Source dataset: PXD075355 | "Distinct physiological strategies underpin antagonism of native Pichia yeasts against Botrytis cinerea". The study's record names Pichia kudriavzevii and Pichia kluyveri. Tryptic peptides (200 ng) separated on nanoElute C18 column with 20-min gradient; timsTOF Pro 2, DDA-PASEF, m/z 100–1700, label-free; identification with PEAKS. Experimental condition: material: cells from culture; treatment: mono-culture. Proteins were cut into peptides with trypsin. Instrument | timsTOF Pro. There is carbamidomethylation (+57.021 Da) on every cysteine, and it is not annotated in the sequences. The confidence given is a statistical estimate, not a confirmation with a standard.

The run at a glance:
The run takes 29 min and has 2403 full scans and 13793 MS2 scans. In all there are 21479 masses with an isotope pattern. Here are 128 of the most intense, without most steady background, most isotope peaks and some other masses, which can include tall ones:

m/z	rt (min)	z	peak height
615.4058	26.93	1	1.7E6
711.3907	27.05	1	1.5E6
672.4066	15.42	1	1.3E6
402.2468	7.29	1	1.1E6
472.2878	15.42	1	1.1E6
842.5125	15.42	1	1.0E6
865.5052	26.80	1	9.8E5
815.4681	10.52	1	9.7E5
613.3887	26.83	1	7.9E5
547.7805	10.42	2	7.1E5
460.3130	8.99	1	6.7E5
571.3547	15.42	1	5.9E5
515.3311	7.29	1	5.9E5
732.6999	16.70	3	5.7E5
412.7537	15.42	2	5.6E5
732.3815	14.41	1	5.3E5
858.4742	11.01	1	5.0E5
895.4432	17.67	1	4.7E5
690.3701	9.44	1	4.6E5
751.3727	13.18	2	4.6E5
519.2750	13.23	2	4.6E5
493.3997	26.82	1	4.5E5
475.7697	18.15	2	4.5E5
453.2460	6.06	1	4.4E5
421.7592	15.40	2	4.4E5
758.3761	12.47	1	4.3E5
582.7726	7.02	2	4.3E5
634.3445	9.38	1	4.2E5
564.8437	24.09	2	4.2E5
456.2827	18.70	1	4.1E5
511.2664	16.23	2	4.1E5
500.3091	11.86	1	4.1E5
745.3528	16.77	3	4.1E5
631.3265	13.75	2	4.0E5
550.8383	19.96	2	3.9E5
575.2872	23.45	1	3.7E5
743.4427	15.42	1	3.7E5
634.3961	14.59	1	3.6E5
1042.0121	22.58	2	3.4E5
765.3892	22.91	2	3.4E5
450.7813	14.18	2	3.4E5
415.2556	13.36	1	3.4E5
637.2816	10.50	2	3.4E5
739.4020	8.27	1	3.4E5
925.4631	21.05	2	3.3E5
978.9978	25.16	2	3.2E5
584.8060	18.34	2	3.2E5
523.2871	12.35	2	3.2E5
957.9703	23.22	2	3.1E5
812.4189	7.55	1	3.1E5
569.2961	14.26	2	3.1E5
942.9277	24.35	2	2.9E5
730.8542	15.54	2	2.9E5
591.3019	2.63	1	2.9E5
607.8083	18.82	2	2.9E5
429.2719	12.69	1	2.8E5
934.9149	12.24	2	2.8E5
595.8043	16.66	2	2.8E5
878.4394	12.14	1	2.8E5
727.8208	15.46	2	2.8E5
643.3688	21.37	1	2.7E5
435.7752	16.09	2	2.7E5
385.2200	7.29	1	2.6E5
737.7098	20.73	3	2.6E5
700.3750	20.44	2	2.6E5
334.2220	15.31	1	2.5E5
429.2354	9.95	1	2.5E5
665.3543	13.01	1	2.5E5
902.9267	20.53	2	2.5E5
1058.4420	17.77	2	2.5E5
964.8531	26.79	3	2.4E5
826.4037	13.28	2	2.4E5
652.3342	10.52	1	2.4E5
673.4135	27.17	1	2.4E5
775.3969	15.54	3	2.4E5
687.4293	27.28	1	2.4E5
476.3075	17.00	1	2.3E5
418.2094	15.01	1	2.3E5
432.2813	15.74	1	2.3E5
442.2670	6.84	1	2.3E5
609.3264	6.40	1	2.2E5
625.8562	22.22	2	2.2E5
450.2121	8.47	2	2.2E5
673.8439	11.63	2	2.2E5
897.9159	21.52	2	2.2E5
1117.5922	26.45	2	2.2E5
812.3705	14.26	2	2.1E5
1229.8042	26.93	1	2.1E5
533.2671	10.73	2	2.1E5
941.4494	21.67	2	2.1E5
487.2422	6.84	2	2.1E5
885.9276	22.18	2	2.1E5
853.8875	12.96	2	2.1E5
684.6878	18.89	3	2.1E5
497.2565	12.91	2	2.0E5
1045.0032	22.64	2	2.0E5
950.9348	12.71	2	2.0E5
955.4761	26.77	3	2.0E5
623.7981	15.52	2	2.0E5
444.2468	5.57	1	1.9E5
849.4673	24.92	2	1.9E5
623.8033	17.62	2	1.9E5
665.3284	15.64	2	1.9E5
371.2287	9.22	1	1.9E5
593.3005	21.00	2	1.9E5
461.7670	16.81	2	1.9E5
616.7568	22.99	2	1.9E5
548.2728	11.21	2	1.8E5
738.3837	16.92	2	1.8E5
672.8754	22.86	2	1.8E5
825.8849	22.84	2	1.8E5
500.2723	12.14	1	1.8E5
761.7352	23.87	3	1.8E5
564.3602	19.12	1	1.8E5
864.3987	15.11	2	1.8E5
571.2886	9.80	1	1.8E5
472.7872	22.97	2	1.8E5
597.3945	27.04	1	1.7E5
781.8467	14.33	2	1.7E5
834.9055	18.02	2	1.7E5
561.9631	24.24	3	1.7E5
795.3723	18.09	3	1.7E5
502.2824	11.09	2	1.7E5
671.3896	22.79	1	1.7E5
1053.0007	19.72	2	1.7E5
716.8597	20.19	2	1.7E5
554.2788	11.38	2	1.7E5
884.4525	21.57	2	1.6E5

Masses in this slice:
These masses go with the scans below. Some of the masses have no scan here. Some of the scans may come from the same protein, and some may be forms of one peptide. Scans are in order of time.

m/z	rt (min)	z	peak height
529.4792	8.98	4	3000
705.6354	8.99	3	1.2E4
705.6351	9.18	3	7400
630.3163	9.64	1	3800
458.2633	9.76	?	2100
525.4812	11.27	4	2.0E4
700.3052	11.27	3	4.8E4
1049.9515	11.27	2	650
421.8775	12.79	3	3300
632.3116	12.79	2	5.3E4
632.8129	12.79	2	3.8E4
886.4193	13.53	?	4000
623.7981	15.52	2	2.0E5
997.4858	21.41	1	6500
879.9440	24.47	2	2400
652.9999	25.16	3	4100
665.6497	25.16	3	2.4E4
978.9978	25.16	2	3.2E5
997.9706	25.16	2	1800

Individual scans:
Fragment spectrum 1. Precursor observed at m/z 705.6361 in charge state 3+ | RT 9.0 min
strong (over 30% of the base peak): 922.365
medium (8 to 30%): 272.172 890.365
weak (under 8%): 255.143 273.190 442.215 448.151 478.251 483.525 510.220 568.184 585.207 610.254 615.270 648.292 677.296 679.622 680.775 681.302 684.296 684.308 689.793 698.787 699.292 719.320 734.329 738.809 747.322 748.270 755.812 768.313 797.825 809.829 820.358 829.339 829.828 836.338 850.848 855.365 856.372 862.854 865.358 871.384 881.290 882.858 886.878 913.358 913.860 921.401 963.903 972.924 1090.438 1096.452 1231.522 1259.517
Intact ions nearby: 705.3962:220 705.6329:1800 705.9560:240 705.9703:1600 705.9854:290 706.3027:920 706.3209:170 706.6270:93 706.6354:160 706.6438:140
Likeliest peptide: GDTTTYDRGEYHNM[+15.9949]ADPR
Assignment confidence: 99%
Also possible: nothing close
From: Crh-like protein (C5L36_0C11250, A0A2U9R729)
Fragment ions: 255.143 [y2-17], 272.172 [y2], 448.151 [internal NM[+15.9949]AD], 510.220 [y8(2+)], 681.302 [y11(2+)], 684.296 [parent-64(3+)], 689.793 [b12-18(2+)], 698.787 [b12(2+)], 699.292 [b12(2+)+i], 719.320 [y6], 738.809 [y12(2+)], 755.812 [b13(2+)], 820.358 [y13(2+)], 829.339 [b14(2+)], 856.372 [y7], 913.358 [b16-18(2+)], 913.860 [b16-17(2+)], 921.401 [y15(2+)], 922.365 [b16(2+)], 1096.452 [b10], 1231.522 [a11], 1259.517 [b11]

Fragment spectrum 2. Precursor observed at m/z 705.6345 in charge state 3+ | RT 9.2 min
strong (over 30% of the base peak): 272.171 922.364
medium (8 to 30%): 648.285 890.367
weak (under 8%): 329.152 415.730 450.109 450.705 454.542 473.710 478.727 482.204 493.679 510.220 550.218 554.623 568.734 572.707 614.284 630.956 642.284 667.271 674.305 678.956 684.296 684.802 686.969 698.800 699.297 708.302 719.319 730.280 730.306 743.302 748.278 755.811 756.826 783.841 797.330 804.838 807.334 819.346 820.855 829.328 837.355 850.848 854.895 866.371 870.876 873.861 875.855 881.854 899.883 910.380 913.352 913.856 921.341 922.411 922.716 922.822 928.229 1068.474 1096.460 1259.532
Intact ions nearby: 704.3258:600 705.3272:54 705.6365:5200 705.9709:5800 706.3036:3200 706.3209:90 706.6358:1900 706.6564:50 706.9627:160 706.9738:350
Same precursor as scan 1 and at about the same time. Recurring here: that scan's b11, b12(2+), b13(2+), b14(2+), b16(2+), y2, y6 and y8(2+).
Likeliest peptide: GDTTTYDRGEYHNM[+15.9949]ADPR
Assignment confidence: 90%
Also possible: nothing close
From: Crh-like protein (C5L36_0C11250, A0A2U9R729)
Fragment ions: 272.171 [y2], 510.220 [y8(2+)], 648.285 [y16(3+)], 684.296 [parent-64(3+)], 698.800 [b12(2+)], 719.319 [y6], 730.306 [y12-17(2+)], 755.811 [b13(2+)], 829.328 [b14(2+)], 870.876 [y14(2+)], 910.380 [b8], 913.352 [b16-18(2+)], 913.856 [b16-17(2+)], 922.364 [b16(2+)], 1096.460 [b10], 1259.532 [b11]

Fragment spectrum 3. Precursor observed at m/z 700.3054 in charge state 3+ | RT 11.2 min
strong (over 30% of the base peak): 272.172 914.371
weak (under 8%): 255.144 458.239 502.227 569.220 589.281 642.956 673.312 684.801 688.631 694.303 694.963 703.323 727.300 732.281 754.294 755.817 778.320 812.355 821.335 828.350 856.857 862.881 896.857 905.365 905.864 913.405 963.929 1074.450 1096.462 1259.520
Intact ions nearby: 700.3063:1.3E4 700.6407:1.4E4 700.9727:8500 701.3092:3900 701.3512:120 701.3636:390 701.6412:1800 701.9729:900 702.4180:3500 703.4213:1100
Against scan 2, the neutral mass is about 15.99 Da lighter. Recurring here: that scan's b10, b11, b13(2+) and y2. Shifted by that mass, divided by the ion's charge: scan 2's b14(2+) to 821.335, b16(2+) to 914.371, y6 to 703.323, y8(2+) to 502.227, y14(2+) to 862.881.
Likeliest peptide: GDTTTYDRGEYHNMADPR
Assignment confidence: 99%
Also possible: nothing close
From: Crh-like protein (C5L36_0C11250, A0A2U9R729)
Fragment ions: 255.144 [y2-17], 272.172 [y2], 458.239 [y4], 502.227 [y8(2+)], 589.281 [y5], 642.956 [y16(3+)], 673.312 [y11(2+)], 694.303 [parent-18(3+)], 703.323 [y6], 754.294 [b7], 755.817 [b13(2+)], 812.355 [y13(2+)], 821.335 [b14(2+)], 856.857 [b15(2+)], 862.881 [y14(2+)], 905.365 [b16-18(2+)], 905.864 [b16-17(2+)], 913.405 [y15(2+)], 914.371 [b16(2+)], 963.929 [y16(2+)], 1096.462 [b10], 1259.520 [b11]

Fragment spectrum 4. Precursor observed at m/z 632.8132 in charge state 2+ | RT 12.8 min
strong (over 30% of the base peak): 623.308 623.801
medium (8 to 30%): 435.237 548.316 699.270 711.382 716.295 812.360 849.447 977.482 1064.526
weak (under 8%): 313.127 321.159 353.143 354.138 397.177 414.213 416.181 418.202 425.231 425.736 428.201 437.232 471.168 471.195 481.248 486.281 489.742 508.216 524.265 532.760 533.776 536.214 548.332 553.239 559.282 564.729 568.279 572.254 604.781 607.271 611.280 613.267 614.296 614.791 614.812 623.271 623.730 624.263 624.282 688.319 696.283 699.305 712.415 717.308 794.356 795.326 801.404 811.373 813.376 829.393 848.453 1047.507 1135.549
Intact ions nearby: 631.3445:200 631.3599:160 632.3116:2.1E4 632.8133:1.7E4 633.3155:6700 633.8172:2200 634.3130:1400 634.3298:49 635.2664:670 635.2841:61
Likeliest peptide: QASEHYIPYR selected as M+1
Assignment confidence: 99%
Also possible: nothing close
From: Crh-like protein (C5L36_0C11250, A0A2U9R729)
Fragment ions: 321.159 [y2-17], 354.138 [internal SEH], 414.213 [internal HYI], 416.181 [b4], 418.202 [y3-17], 435.237 [y3], 532.760 [y8(2+)], 536.214 [b5-17], 548.316 [y4], 553.239 [b5], 559.282 [y9-18(2+)], 568.279 [y9(2+)], 623.308 [parent-18(2+)], 623.801 [parent-17(2+)], 699.270 [b6-17], 711.382 [y5], 716.295 [b6], 811.373 [b7-18], 812.360 [b7-17], 829.393 [b7], 848.453 [y6], 977.482 [y7], 1047.507 [y8-17], 1064.526 [y8], 1135.549 [y9]

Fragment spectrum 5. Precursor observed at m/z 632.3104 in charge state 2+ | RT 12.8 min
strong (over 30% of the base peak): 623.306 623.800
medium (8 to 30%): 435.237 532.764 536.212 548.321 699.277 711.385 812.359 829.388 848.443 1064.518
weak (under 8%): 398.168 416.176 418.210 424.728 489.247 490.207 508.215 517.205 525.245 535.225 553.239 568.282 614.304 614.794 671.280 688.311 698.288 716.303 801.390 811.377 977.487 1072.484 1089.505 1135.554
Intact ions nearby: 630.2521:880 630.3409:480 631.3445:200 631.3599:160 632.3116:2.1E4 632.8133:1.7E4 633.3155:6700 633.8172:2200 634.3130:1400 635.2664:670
Likeliest peptide: QASEHYIPYR
Assignment confidence: 99%
Also possible: nothing close
From: Crh-like protein (C5L36_0C11250, A0A2U9R729)
Fragment ions: 398.168 [b4-18], 416.176 [b4], 418.210 [y3-17], 424.728 [y6(2+)], 435.237 [y3], 489.247 [y7(2+)], 517.205 [internal SEHY], 525.245 [a5], 532.764 [y8(2+)], 535.225 [b5-18], 536.212 [b5-17], 548.321 [y4], 553.239 [b5], 568.282 [y9(2+)], 623.306 [parent-18(2+)], 623.800 [parent-17(2+)], 688.311 [a6], 698.288 [b6-18], 699.277 [b6-17], 711.385 [y5], 716.303 [b6], 801.390 [a7], 811.377 [b7-18], 812.359 [b7-17], 829.388 [b7], 848.443 [y6], 977.487 [y7], 1064.518 [y8], 1072.484 [b9-17], 1089.505 [b9], 1135.554 [y9]

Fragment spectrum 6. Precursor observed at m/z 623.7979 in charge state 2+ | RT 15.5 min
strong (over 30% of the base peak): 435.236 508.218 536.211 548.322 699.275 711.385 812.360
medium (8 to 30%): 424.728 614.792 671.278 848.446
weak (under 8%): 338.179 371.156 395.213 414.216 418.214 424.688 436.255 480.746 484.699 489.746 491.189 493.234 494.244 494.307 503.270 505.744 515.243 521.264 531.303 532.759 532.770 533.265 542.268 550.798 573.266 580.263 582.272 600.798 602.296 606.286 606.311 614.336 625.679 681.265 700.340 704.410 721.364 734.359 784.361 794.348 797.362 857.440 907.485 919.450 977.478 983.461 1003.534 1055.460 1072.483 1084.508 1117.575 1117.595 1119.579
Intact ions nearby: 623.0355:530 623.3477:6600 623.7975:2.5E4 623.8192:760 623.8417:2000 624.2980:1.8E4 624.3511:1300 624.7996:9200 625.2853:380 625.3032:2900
Against scan 5, this peptide measures about 17.02 Da lighter. Shared peaks include that scan's y3, y4, y5, y6, y6(2+), y7 and y8(2+). Shifted by that mass: that scan's b5 to 536.211, b6 to 699.275, b7 to 812.360, b9 to 1072.483.
Likeliest peptide: [-17.0265]-QASEHYIPYR
Assignment confidence: 99%
Also possible: nothing close
From: Crh-like protein (C5L36_0C11250, A0A2U9R729)
Fragment ions: 338.179 [y2], 414.216 [internal HYI], 418.214 [y3-17], 424.728 [y6(2+)], 435.236 [y3], 508.218 [a5], 531.303 [y4-17], 532.759 [y8(2+)], 536.211 [b5], 548.322 [y4], 614.792 [parent-18(2+)], 671.278 [a6], 681.265 [b6-18], 699.275 [b6], 711.385 [y5], 784.361 [a7], 794.348 [b7-18], 812.360 [b7], 848.446 [y6], 977.478 [y7], 1055.460 [b9-17], 1072.483 [b9]

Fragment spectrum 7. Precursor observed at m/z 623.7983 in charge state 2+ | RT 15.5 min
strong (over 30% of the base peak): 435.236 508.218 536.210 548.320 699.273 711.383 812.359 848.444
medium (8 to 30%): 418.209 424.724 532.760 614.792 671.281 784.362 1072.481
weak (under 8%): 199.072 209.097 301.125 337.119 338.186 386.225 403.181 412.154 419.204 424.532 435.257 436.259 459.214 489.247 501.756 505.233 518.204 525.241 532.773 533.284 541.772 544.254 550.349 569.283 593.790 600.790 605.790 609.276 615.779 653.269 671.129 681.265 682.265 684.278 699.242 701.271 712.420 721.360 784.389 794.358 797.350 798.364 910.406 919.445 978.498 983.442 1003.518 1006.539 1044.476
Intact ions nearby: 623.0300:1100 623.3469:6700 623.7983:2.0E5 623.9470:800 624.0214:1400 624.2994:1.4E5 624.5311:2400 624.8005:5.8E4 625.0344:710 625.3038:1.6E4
Same precursor as scan 6 and at about the same time. The peaks in common include that scan's b9, y2, y3, y4, y5, y6, y6(2+) and y8(2+).
Likeliest peptide: [-17.0265]-QASEHYIPYR
Assignment confidence: 99%
Also possible: nothing close
From: Crh-like protein (C5L36_0C11250, A0A2U9R729)
Fragment ions: 338.186 [y2], 418.209 [y3-17], 424.724 [y6(2+)], 435.236 [y3], 489.247 [y7(2+)], 508.218 [a5], 518.204 [b5-18], 532.760 [y8(2+)], 536.210 [b5], 548.320 [y4], 614.792 [parent-18(2+)], 671.281 [a6], 681.265 [b6-18], 699.273 [b6], 711.383 [y5], 784.362 [a7], 812.359 [b7], 848.444 [y6], 1044.476 [a9], 1072.481 [b9]

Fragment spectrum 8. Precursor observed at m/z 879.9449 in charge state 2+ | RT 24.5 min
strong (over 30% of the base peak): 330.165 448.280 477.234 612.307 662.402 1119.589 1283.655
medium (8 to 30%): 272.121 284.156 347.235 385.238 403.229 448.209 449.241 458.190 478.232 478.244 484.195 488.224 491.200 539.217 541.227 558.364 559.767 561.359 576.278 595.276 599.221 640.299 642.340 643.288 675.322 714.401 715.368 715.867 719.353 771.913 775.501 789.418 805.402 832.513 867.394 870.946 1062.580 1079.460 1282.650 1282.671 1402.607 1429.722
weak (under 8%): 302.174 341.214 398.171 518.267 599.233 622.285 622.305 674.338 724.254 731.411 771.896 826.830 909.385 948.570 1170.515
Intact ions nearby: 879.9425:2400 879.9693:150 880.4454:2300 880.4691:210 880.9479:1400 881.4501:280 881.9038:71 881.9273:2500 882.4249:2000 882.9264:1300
Likeliest peptide: SEIFYGDDGLTLTLSK
Assignment confidence: 99%
Also possible: nothing close
From: Crh-like protein (C5L36_0C11250, A0A2U9R729)
Fragment ions: 302.174 [a3], 330.165 [b3], 347.235 [y3], 448.280 [y4], 449.241 [a4], 477.234 [b4], 561.359 [y5], 612.307 [a5], 622.285 [b5-18], 640.299 [b5], 662.402 [y6], 715.368 [y13(2+)], 715.867 [y13(2+)+i], 771.913 [y14(2+)], 775.501 [y7], 832.513 [y8], 870.946 [parent-18(2+)], 1062.580 [y10], 1079.460 [b10-18], 1119.589 [y11], 1282.650 [y12], 1429.722 [y13]

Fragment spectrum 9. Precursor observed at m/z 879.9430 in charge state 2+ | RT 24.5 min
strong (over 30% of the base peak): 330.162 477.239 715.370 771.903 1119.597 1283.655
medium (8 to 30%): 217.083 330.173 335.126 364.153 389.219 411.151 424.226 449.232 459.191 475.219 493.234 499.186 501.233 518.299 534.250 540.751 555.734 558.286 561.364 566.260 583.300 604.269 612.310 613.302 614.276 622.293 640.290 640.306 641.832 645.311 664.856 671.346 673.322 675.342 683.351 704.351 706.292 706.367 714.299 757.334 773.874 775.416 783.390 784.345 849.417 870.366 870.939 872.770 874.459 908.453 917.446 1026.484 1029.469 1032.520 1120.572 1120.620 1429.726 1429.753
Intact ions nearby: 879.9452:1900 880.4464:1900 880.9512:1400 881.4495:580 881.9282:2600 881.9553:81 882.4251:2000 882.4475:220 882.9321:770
Likeliest peptide: SEIFYGDDGLTLTLSK
Assignment confidence: 30%
Also possible: something unlisted - 70%
From: Crh-like protein (C5L36_0C11250, A0A2U9R729), if the peptide is right
Fragment ions: 217.083 [b2], 330.162 [b3], 424.226 [internal IFY], 477.239 [b4], 561.364 [y5], 622.293 [b5-18], 640.290 [b5], 641.832 [y12(2+)], 706.367 [y13-18(2+)], 715.370 [y13(2+)], 771.903 [y14(2+)], 870.939 [parent-18(2+)], 1119.597 [y11], 1429.726 [y13]

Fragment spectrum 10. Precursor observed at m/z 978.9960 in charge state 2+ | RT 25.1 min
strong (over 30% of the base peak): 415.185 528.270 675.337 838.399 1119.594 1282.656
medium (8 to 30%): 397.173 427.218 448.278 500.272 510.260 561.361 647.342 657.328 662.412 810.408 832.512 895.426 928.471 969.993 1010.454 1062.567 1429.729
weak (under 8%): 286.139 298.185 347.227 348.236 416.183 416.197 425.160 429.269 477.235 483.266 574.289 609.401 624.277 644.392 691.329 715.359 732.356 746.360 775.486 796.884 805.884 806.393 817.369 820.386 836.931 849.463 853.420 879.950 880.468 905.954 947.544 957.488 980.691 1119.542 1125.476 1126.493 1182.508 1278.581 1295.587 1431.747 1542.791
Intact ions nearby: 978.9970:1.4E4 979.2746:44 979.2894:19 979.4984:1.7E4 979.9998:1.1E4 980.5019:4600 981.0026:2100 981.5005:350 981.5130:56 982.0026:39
Against scan 8, this peptide measures about 198.10 Da heavier. Shared peaks include that scan's y6, y7, y8, y10, y11, y12, y13 and y13(2+). Shifted by that mass: scan 8's b3 to 528.270 (b5 here), b4 to 675.337 (b6 here), b5 to 838.399 (b7 here).
Likeliest peptide: TPSEIFYGDDGLTLTLSK
Assignment confidence: 99%
Also possible: nothing close
From: Crh-like protein (C5L36_0C11250, A0A2U9R729)
Fragment ions: 286.139 [b3], 347.227 [y3], 397.173 [b4-18], 415.185 [b4], 427.218 [internal PSEI], 429.269 [internal LTLT], 448.278 [y4], 477.235 [internal SEIF], 500.272 [a5], 510.260 [b5-18], 528.270 [b5], 561.361 [y5], 574.289 [internal PSEIF], 644.392 [y6-18], 647.342 [a6], 657.328 [b6-18], 662.412 [y6], 675.337 [b6], 715.359 [y13(2+)], 775.486 [y7], 810.408 [a7], 820.386 [b7-18], 832.512 [y8], 838.399 [b7], 879.950 [y16(2+)], 895.426 [b8], 928.471 [y17(2+)], 947.544 [y9], 969.993 [parent-18(2+)], 1010.454 [b9], 1062.567 [y10], 1119.594 [y11], 1125.476 [b10], 1182.508 [b11], 1282.656 [y12], 1295.587 [b12], 1429.729 [y13], 1542.791 [y14]

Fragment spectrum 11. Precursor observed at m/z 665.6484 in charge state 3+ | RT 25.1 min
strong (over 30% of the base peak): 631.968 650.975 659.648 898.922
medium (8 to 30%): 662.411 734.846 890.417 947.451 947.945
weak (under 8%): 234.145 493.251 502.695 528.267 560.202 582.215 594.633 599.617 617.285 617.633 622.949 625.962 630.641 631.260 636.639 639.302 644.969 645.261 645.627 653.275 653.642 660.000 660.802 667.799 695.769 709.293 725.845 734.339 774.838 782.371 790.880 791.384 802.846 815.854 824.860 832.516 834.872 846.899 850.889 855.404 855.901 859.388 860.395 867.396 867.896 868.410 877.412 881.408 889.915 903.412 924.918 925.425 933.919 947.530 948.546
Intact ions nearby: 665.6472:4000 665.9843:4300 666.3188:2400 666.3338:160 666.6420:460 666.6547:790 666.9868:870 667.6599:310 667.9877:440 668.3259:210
Compared with scan 10, the neutral mass is about 37.95 Da heavier. Shared peaks include scan 10's b5, y6 and y8. Moved by the same mass, divided by the ion's charge: scan 10's y13(2+) to 734.339, y16(2+) to 898.922, y17(2+) to 947.451.
Likeliest peptide: TPSEIFYGDDGLTLTLSK + a calcium ion in place of two protons (+37.947 Da) (site open)
Assignment confidence: 90%
Also possible: nothing close
From: Crh-like protein (C5L36_0C11250, A0A2U9R729)
Fragment ions: 234.145 [y2], 528.267 [b5], 599.617 [y16(3+)], 631.968 [y17(3+)], 659.648 [parent-18(3+)], 660.802 [y12(2+)], 662.411 [y6], 734.339 [y13(2+)], 782.371 [y14-17(2+)], 790.880 [y14(2+)], 791.384 [y14(2+)+i], 832.516 [y8], 846.899 [y15-17(2+)], 855.404 [y15(2+)], 855.901 [y15(2+)+i], 877.412 [b8-18], 889.915 [y16-18(2+)], 890.417 [y16-17(2+)], 898.922 [y16(2+)], 947.451 [y17(2+)], 947.945 [y17(2+)+i]

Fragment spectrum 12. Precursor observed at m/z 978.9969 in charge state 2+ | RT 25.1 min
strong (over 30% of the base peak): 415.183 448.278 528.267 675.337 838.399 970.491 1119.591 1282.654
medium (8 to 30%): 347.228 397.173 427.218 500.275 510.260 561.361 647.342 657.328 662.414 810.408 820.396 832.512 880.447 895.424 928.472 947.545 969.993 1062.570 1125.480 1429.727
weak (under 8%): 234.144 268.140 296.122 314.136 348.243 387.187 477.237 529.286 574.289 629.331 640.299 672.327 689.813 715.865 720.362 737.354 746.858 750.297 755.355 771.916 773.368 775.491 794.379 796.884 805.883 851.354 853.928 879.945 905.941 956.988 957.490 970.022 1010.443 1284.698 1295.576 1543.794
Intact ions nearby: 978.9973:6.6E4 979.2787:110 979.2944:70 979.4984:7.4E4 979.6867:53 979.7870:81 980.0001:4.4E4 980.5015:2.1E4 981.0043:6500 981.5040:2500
Same precursor as scan 10 and at about the same time. The peaks in common include scan 10's y8, y9, y10, y11, y12, y13, y16(2+) and y17(2+).
Likeliest peptide: TPSEIFYGDDGLTLTLSK
Assignment confidence: 99%
Also possible: nothing close
From: Crh-like protein (C5L36_0C11250, A0A2U9R729)
Fragment ions: 234.144 [y2], 296.122 [internal PSE-18], 314.136 [internal PSE], 347.228 [y3], 387.187 [a4], 397.173 [b4-18], 415.183 [b4], 427.218 [internal PSEI], 448.278 [y4], 477.237 [internal SEIF], 500.275 [a5], 510.260 [b5-18], 528.267 [b5], 561.361 [y5], 574.289 [internal PSEIF], 647.342 [a6], 657.328 [b6-18], 662.414 [y6], 675.337 [b6], 737.354 [internal PSEIFY], 771.916 [y14(2+)], 775.491 [y7], 810.408 [a7], 820.396 [b7-18], 832.512 [y8], 838.399 [b7], 879.945 [y16(2+)], 880.447 [y16(2+)+i], 895.424 [b8], 928.472 [y17(2+)], 947.545 [y9], 969.993 [parent-18(2+)], 970.491 [parent-17(2+)], 1010.443 [b9], 1062.570 [y10], 1119.591 [y11], 1125.480 [b10], 1282.654 [y12], 1295.576 [b12], 1429.727 [y13]

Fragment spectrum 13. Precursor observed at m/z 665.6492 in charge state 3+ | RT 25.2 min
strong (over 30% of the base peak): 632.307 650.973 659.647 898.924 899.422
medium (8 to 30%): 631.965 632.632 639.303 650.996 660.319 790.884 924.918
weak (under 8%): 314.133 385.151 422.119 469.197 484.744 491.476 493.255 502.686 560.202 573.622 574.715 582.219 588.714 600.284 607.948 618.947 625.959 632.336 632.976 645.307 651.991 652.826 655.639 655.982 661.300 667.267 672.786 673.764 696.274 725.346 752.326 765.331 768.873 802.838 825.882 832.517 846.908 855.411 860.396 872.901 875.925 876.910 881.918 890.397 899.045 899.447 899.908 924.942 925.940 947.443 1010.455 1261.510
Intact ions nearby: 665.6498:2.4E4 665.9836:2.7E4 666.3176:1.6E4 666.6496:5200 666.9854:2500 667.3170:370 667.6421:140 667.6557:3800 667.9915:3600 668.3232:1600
Likeliest peptide: TPSEIFYGDDGLTLTLSK with a calcium ion in place of two protons (+37.947 Da) (unlocalised)
Assignment confidence: 40%
Also possible: something unlisted - 60%
From: Crh-like protein (C5L36_0C11250, A0A2U9R729), if the peptide is right
Fragment ions: 484.744 [y9-17(2+)], 493.255 [y9(2+)], 631.965 [y17(3+)], 659.647 [parent-18(3+)], 725.346 [y13-18(2+)], 790.884 [y14(2+)], 832.517 [y8], 846.908 [y15-17(2+)], 855.411 [y15(2+)], 890.397 [y16-17(2+)], 898.924 [y16(2+)], 899.422 [y16(2+)+i], 947.443 [y17(2+)], 1010.455 [b9]

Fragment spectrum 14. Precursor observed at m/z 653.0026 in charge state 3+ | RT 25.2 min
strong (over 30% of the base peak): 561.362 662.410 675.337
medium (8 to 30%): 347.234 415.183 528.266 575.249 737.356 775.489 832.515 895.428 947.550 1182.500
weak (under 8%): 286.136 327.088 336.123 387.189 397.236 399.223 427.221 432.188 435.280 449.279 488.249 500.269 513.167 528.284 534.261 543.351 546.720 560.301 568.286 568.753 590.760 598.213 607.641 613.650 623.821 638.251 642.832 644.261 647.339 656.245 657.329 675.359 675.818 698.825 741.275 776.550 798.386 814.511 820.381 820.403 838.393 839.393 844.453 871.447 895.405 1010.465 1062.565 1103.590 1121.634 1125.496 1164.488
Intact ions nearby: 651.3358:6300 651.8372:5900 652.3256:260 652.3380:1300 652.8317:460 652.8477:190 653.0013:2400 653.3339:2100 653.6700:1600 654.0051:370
Same neutral mass as scan 12, in a different charge state and at about the same time. Shared peaks include that scan's b10, y3, y5, y6, y7, y8, y9 and y10.
Likeliest peptide: TPSEIFYGDDGLTLTLSK
Assignment confidence: 98%
Also possible: nothing close
From: Crh-like protein (C5L36_0C11250, A0A2U9R729)
Fragment ions: 286.136 [b3], 347.234 [y3], 387.189 [a4], 415.183 [b4], 427.221 [internal PSEI], 528.266 [b5], 543.351 [y5-18], 560.301 [y11(2+)], 561.362 [y5], 647.339 [a6], 657.329 [b6-18], 662.410 [y6], 675.337 [b6], 737.356 [internal PSEIFY], 775.489 [y7], 814.511 [y8-18], 820.381 [b7-18], 832.515 [y8], 838.393 [b7], 871.447 [y16-17(2+)], 895.428 [b8], 947.550 [y9], 1010.465 [b9], 1062.565 [y10], 1125.496 [b10], 1164.488 [b11-18], 1182.500 [b11]

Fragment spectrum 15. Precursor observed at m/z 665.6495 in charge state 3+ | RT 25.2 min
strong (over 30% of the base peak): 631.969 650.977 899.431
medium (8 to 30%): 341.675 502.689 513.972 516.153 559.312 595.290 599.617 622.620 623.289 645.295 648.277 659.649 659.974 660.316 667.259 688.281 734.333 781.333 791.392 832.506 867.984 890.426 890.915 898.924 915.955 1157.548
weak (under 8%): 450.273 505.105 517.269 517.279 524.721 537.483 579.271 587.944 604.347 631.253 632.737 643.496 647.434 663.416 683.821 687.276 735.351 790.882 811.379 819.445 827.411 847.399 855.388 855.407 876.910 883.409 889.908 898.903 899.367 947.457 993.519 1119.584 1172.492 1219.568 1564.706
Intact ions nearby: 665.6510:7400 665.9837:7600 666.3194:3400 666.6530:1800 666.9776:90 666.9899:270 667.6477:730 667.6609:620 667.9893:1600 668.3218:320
Likeliest peptide: TPSEIFYGDDGLTLTLSK with a calcium ion in place of two protons (+37.947 Da); the site is not settled
Assignment confidence: 40%
Also possible: something unlisted - 60%
From: Crh-like protein (C5L36_0C11250, A0A2U9R729), if the peptide is right
Fragment ions: 579.271 [y11(2+)], 599.617 [y16(3+)], 631.969 [y17(3+)], 659.649 [parent-18(3+)], 659.974 [parent-17(3+)], 734.333 [y13(2+)], 790.882 [y14(2+)], 832.506 [y8], 855.407 [y15(2+)], 889.908 [y16-18(2+)], 898.924 [y16(2+)], 947.457 [y17(2+)], 1157.548 [y11]

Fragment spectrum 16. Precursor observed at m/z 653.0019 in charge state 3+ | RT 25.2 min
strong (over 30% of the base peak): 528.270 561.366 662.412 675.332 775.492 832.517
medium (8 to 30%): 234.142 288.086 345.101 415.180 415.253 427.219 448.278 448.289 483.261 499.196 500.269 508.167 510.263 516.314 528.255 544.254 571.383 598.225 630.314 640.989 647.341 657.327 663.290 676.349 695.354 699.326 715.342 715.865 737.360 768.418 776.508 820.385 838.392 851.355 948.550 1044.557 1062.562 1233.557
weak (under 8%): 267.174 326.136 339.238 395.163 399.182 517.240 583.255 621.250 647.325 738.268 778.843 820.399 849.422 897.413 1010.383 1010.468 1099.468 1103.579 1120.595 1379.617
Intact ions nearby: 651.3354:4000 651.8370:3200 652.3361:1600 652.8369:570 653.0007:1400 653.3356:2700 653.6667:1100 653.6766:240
Same precursor as scan 14 and at about the same time. The peaks in common include that scan's b5, b6, b7, y5, y6, y7, y8 and y10.
Likeliest peptide: TPSEIFYGDDGLTLTLSK
Assignment confidence: 99%
Also possible: nothing close
From: Crh-like protein (C5L36_0C11250, A0A2U9R729)
Fragment ions: 234.142 [y2], 345.101 [internal GDDG], 415.180 [b4], 415.253 [internal LTLS], 427.219 [internal PSEI], 448.278 [y4], 500.269 [a5], 510.263 [b5-18], 528.270 [b5], 561.366 [y5], 647.325 [parent-17(3+)], 647.341 [a6], 657.327 [b6-18], 662.412 [y6], 675.332 [b6], 775.492 [y7], 820.385 [b7-18], 832.517 [y8], 838.392 [b7], 1044.557 [y10-18], 1062.562 [y10]

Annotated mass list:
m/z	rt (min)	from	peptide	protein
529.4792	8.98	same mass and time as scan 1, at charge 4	GDTTTYDRGEYHNM[+15.9949]ADPR	Crh-like protein (A0A2U9R729)
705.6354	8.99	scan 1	GDTTTYDRGEYHNM[+15.9949]ADPR	Crh-like protein (A0A2U9R729)
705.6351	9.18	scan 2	GDTTTYDRGEYHNM[+15.9949]ADPR	Crh-like protein (A0A2U9R729)
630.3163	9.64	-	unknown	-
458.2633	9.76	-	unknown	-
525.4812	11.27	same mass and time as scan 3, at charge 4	GDTTTYDRGEYHNMADPR	Crh-like protein (A0A2U9R729)
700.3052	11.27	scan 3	GDTTTYDRGEYHNMADPR	Crh-like protein (A0A2U9R729)
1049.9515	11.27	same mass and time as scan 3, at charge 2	GDTTTYDRGEYHNMADPR	Crh-like protein (A0A2U9R729)
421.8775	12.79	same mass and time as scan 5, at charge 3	QASEHYIPYR	Crh-like protein (A0A2U9R729)
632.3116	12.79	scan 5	QASEHYIPYR	Crh-like protein (A0A2U9R729)
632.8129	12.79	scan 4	QASEHYIPYR selected as M+1	Crh-like protein (A0A2U9R729)
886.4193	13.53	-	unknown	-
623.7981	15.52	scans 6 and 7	[-17.0265]-QASEHYIPYR	Crh-like protein (A0A2U9R729)
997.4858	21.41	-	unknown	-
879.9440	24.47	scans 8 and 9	SEIFYGDDGLTLTLSK	Crh-like protein (A0A2U9R729)
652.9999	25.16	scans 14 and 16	TPSEIFYGDDGLTLTLSK	Crh-like protein (A0A2U9R729)
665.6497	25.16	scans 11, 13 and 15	TPSEIFYGDDGLTLTLSK plus a calcium ion in place of two protons (+37.947 Da), site not determined	Crh-like protein (A0A2U9R729)
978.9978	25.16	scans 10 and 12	TPSEIFYGDDGLTLTLSK	Crh-like protein (A0A2U9R729)
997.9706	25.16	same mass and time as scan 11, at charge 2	TPSEIFYGDDGLTLTLSK + a calcium ion in place of two protons (+37.947 Da) (site open)	Crh-like protein (A0A2U9R729)

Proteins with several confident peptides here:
- Scans 1, 2, 3, 4, 5, 6, 7, 8, 10, 11, 12, 14 and 16: 4 peptides of Crh-like protein (C5L36_0C11250, A0A2U9R729). These scans cover residues 68-95 and 159-176 of its 497 residues. Scans 9, 13 and 15 may belong here too.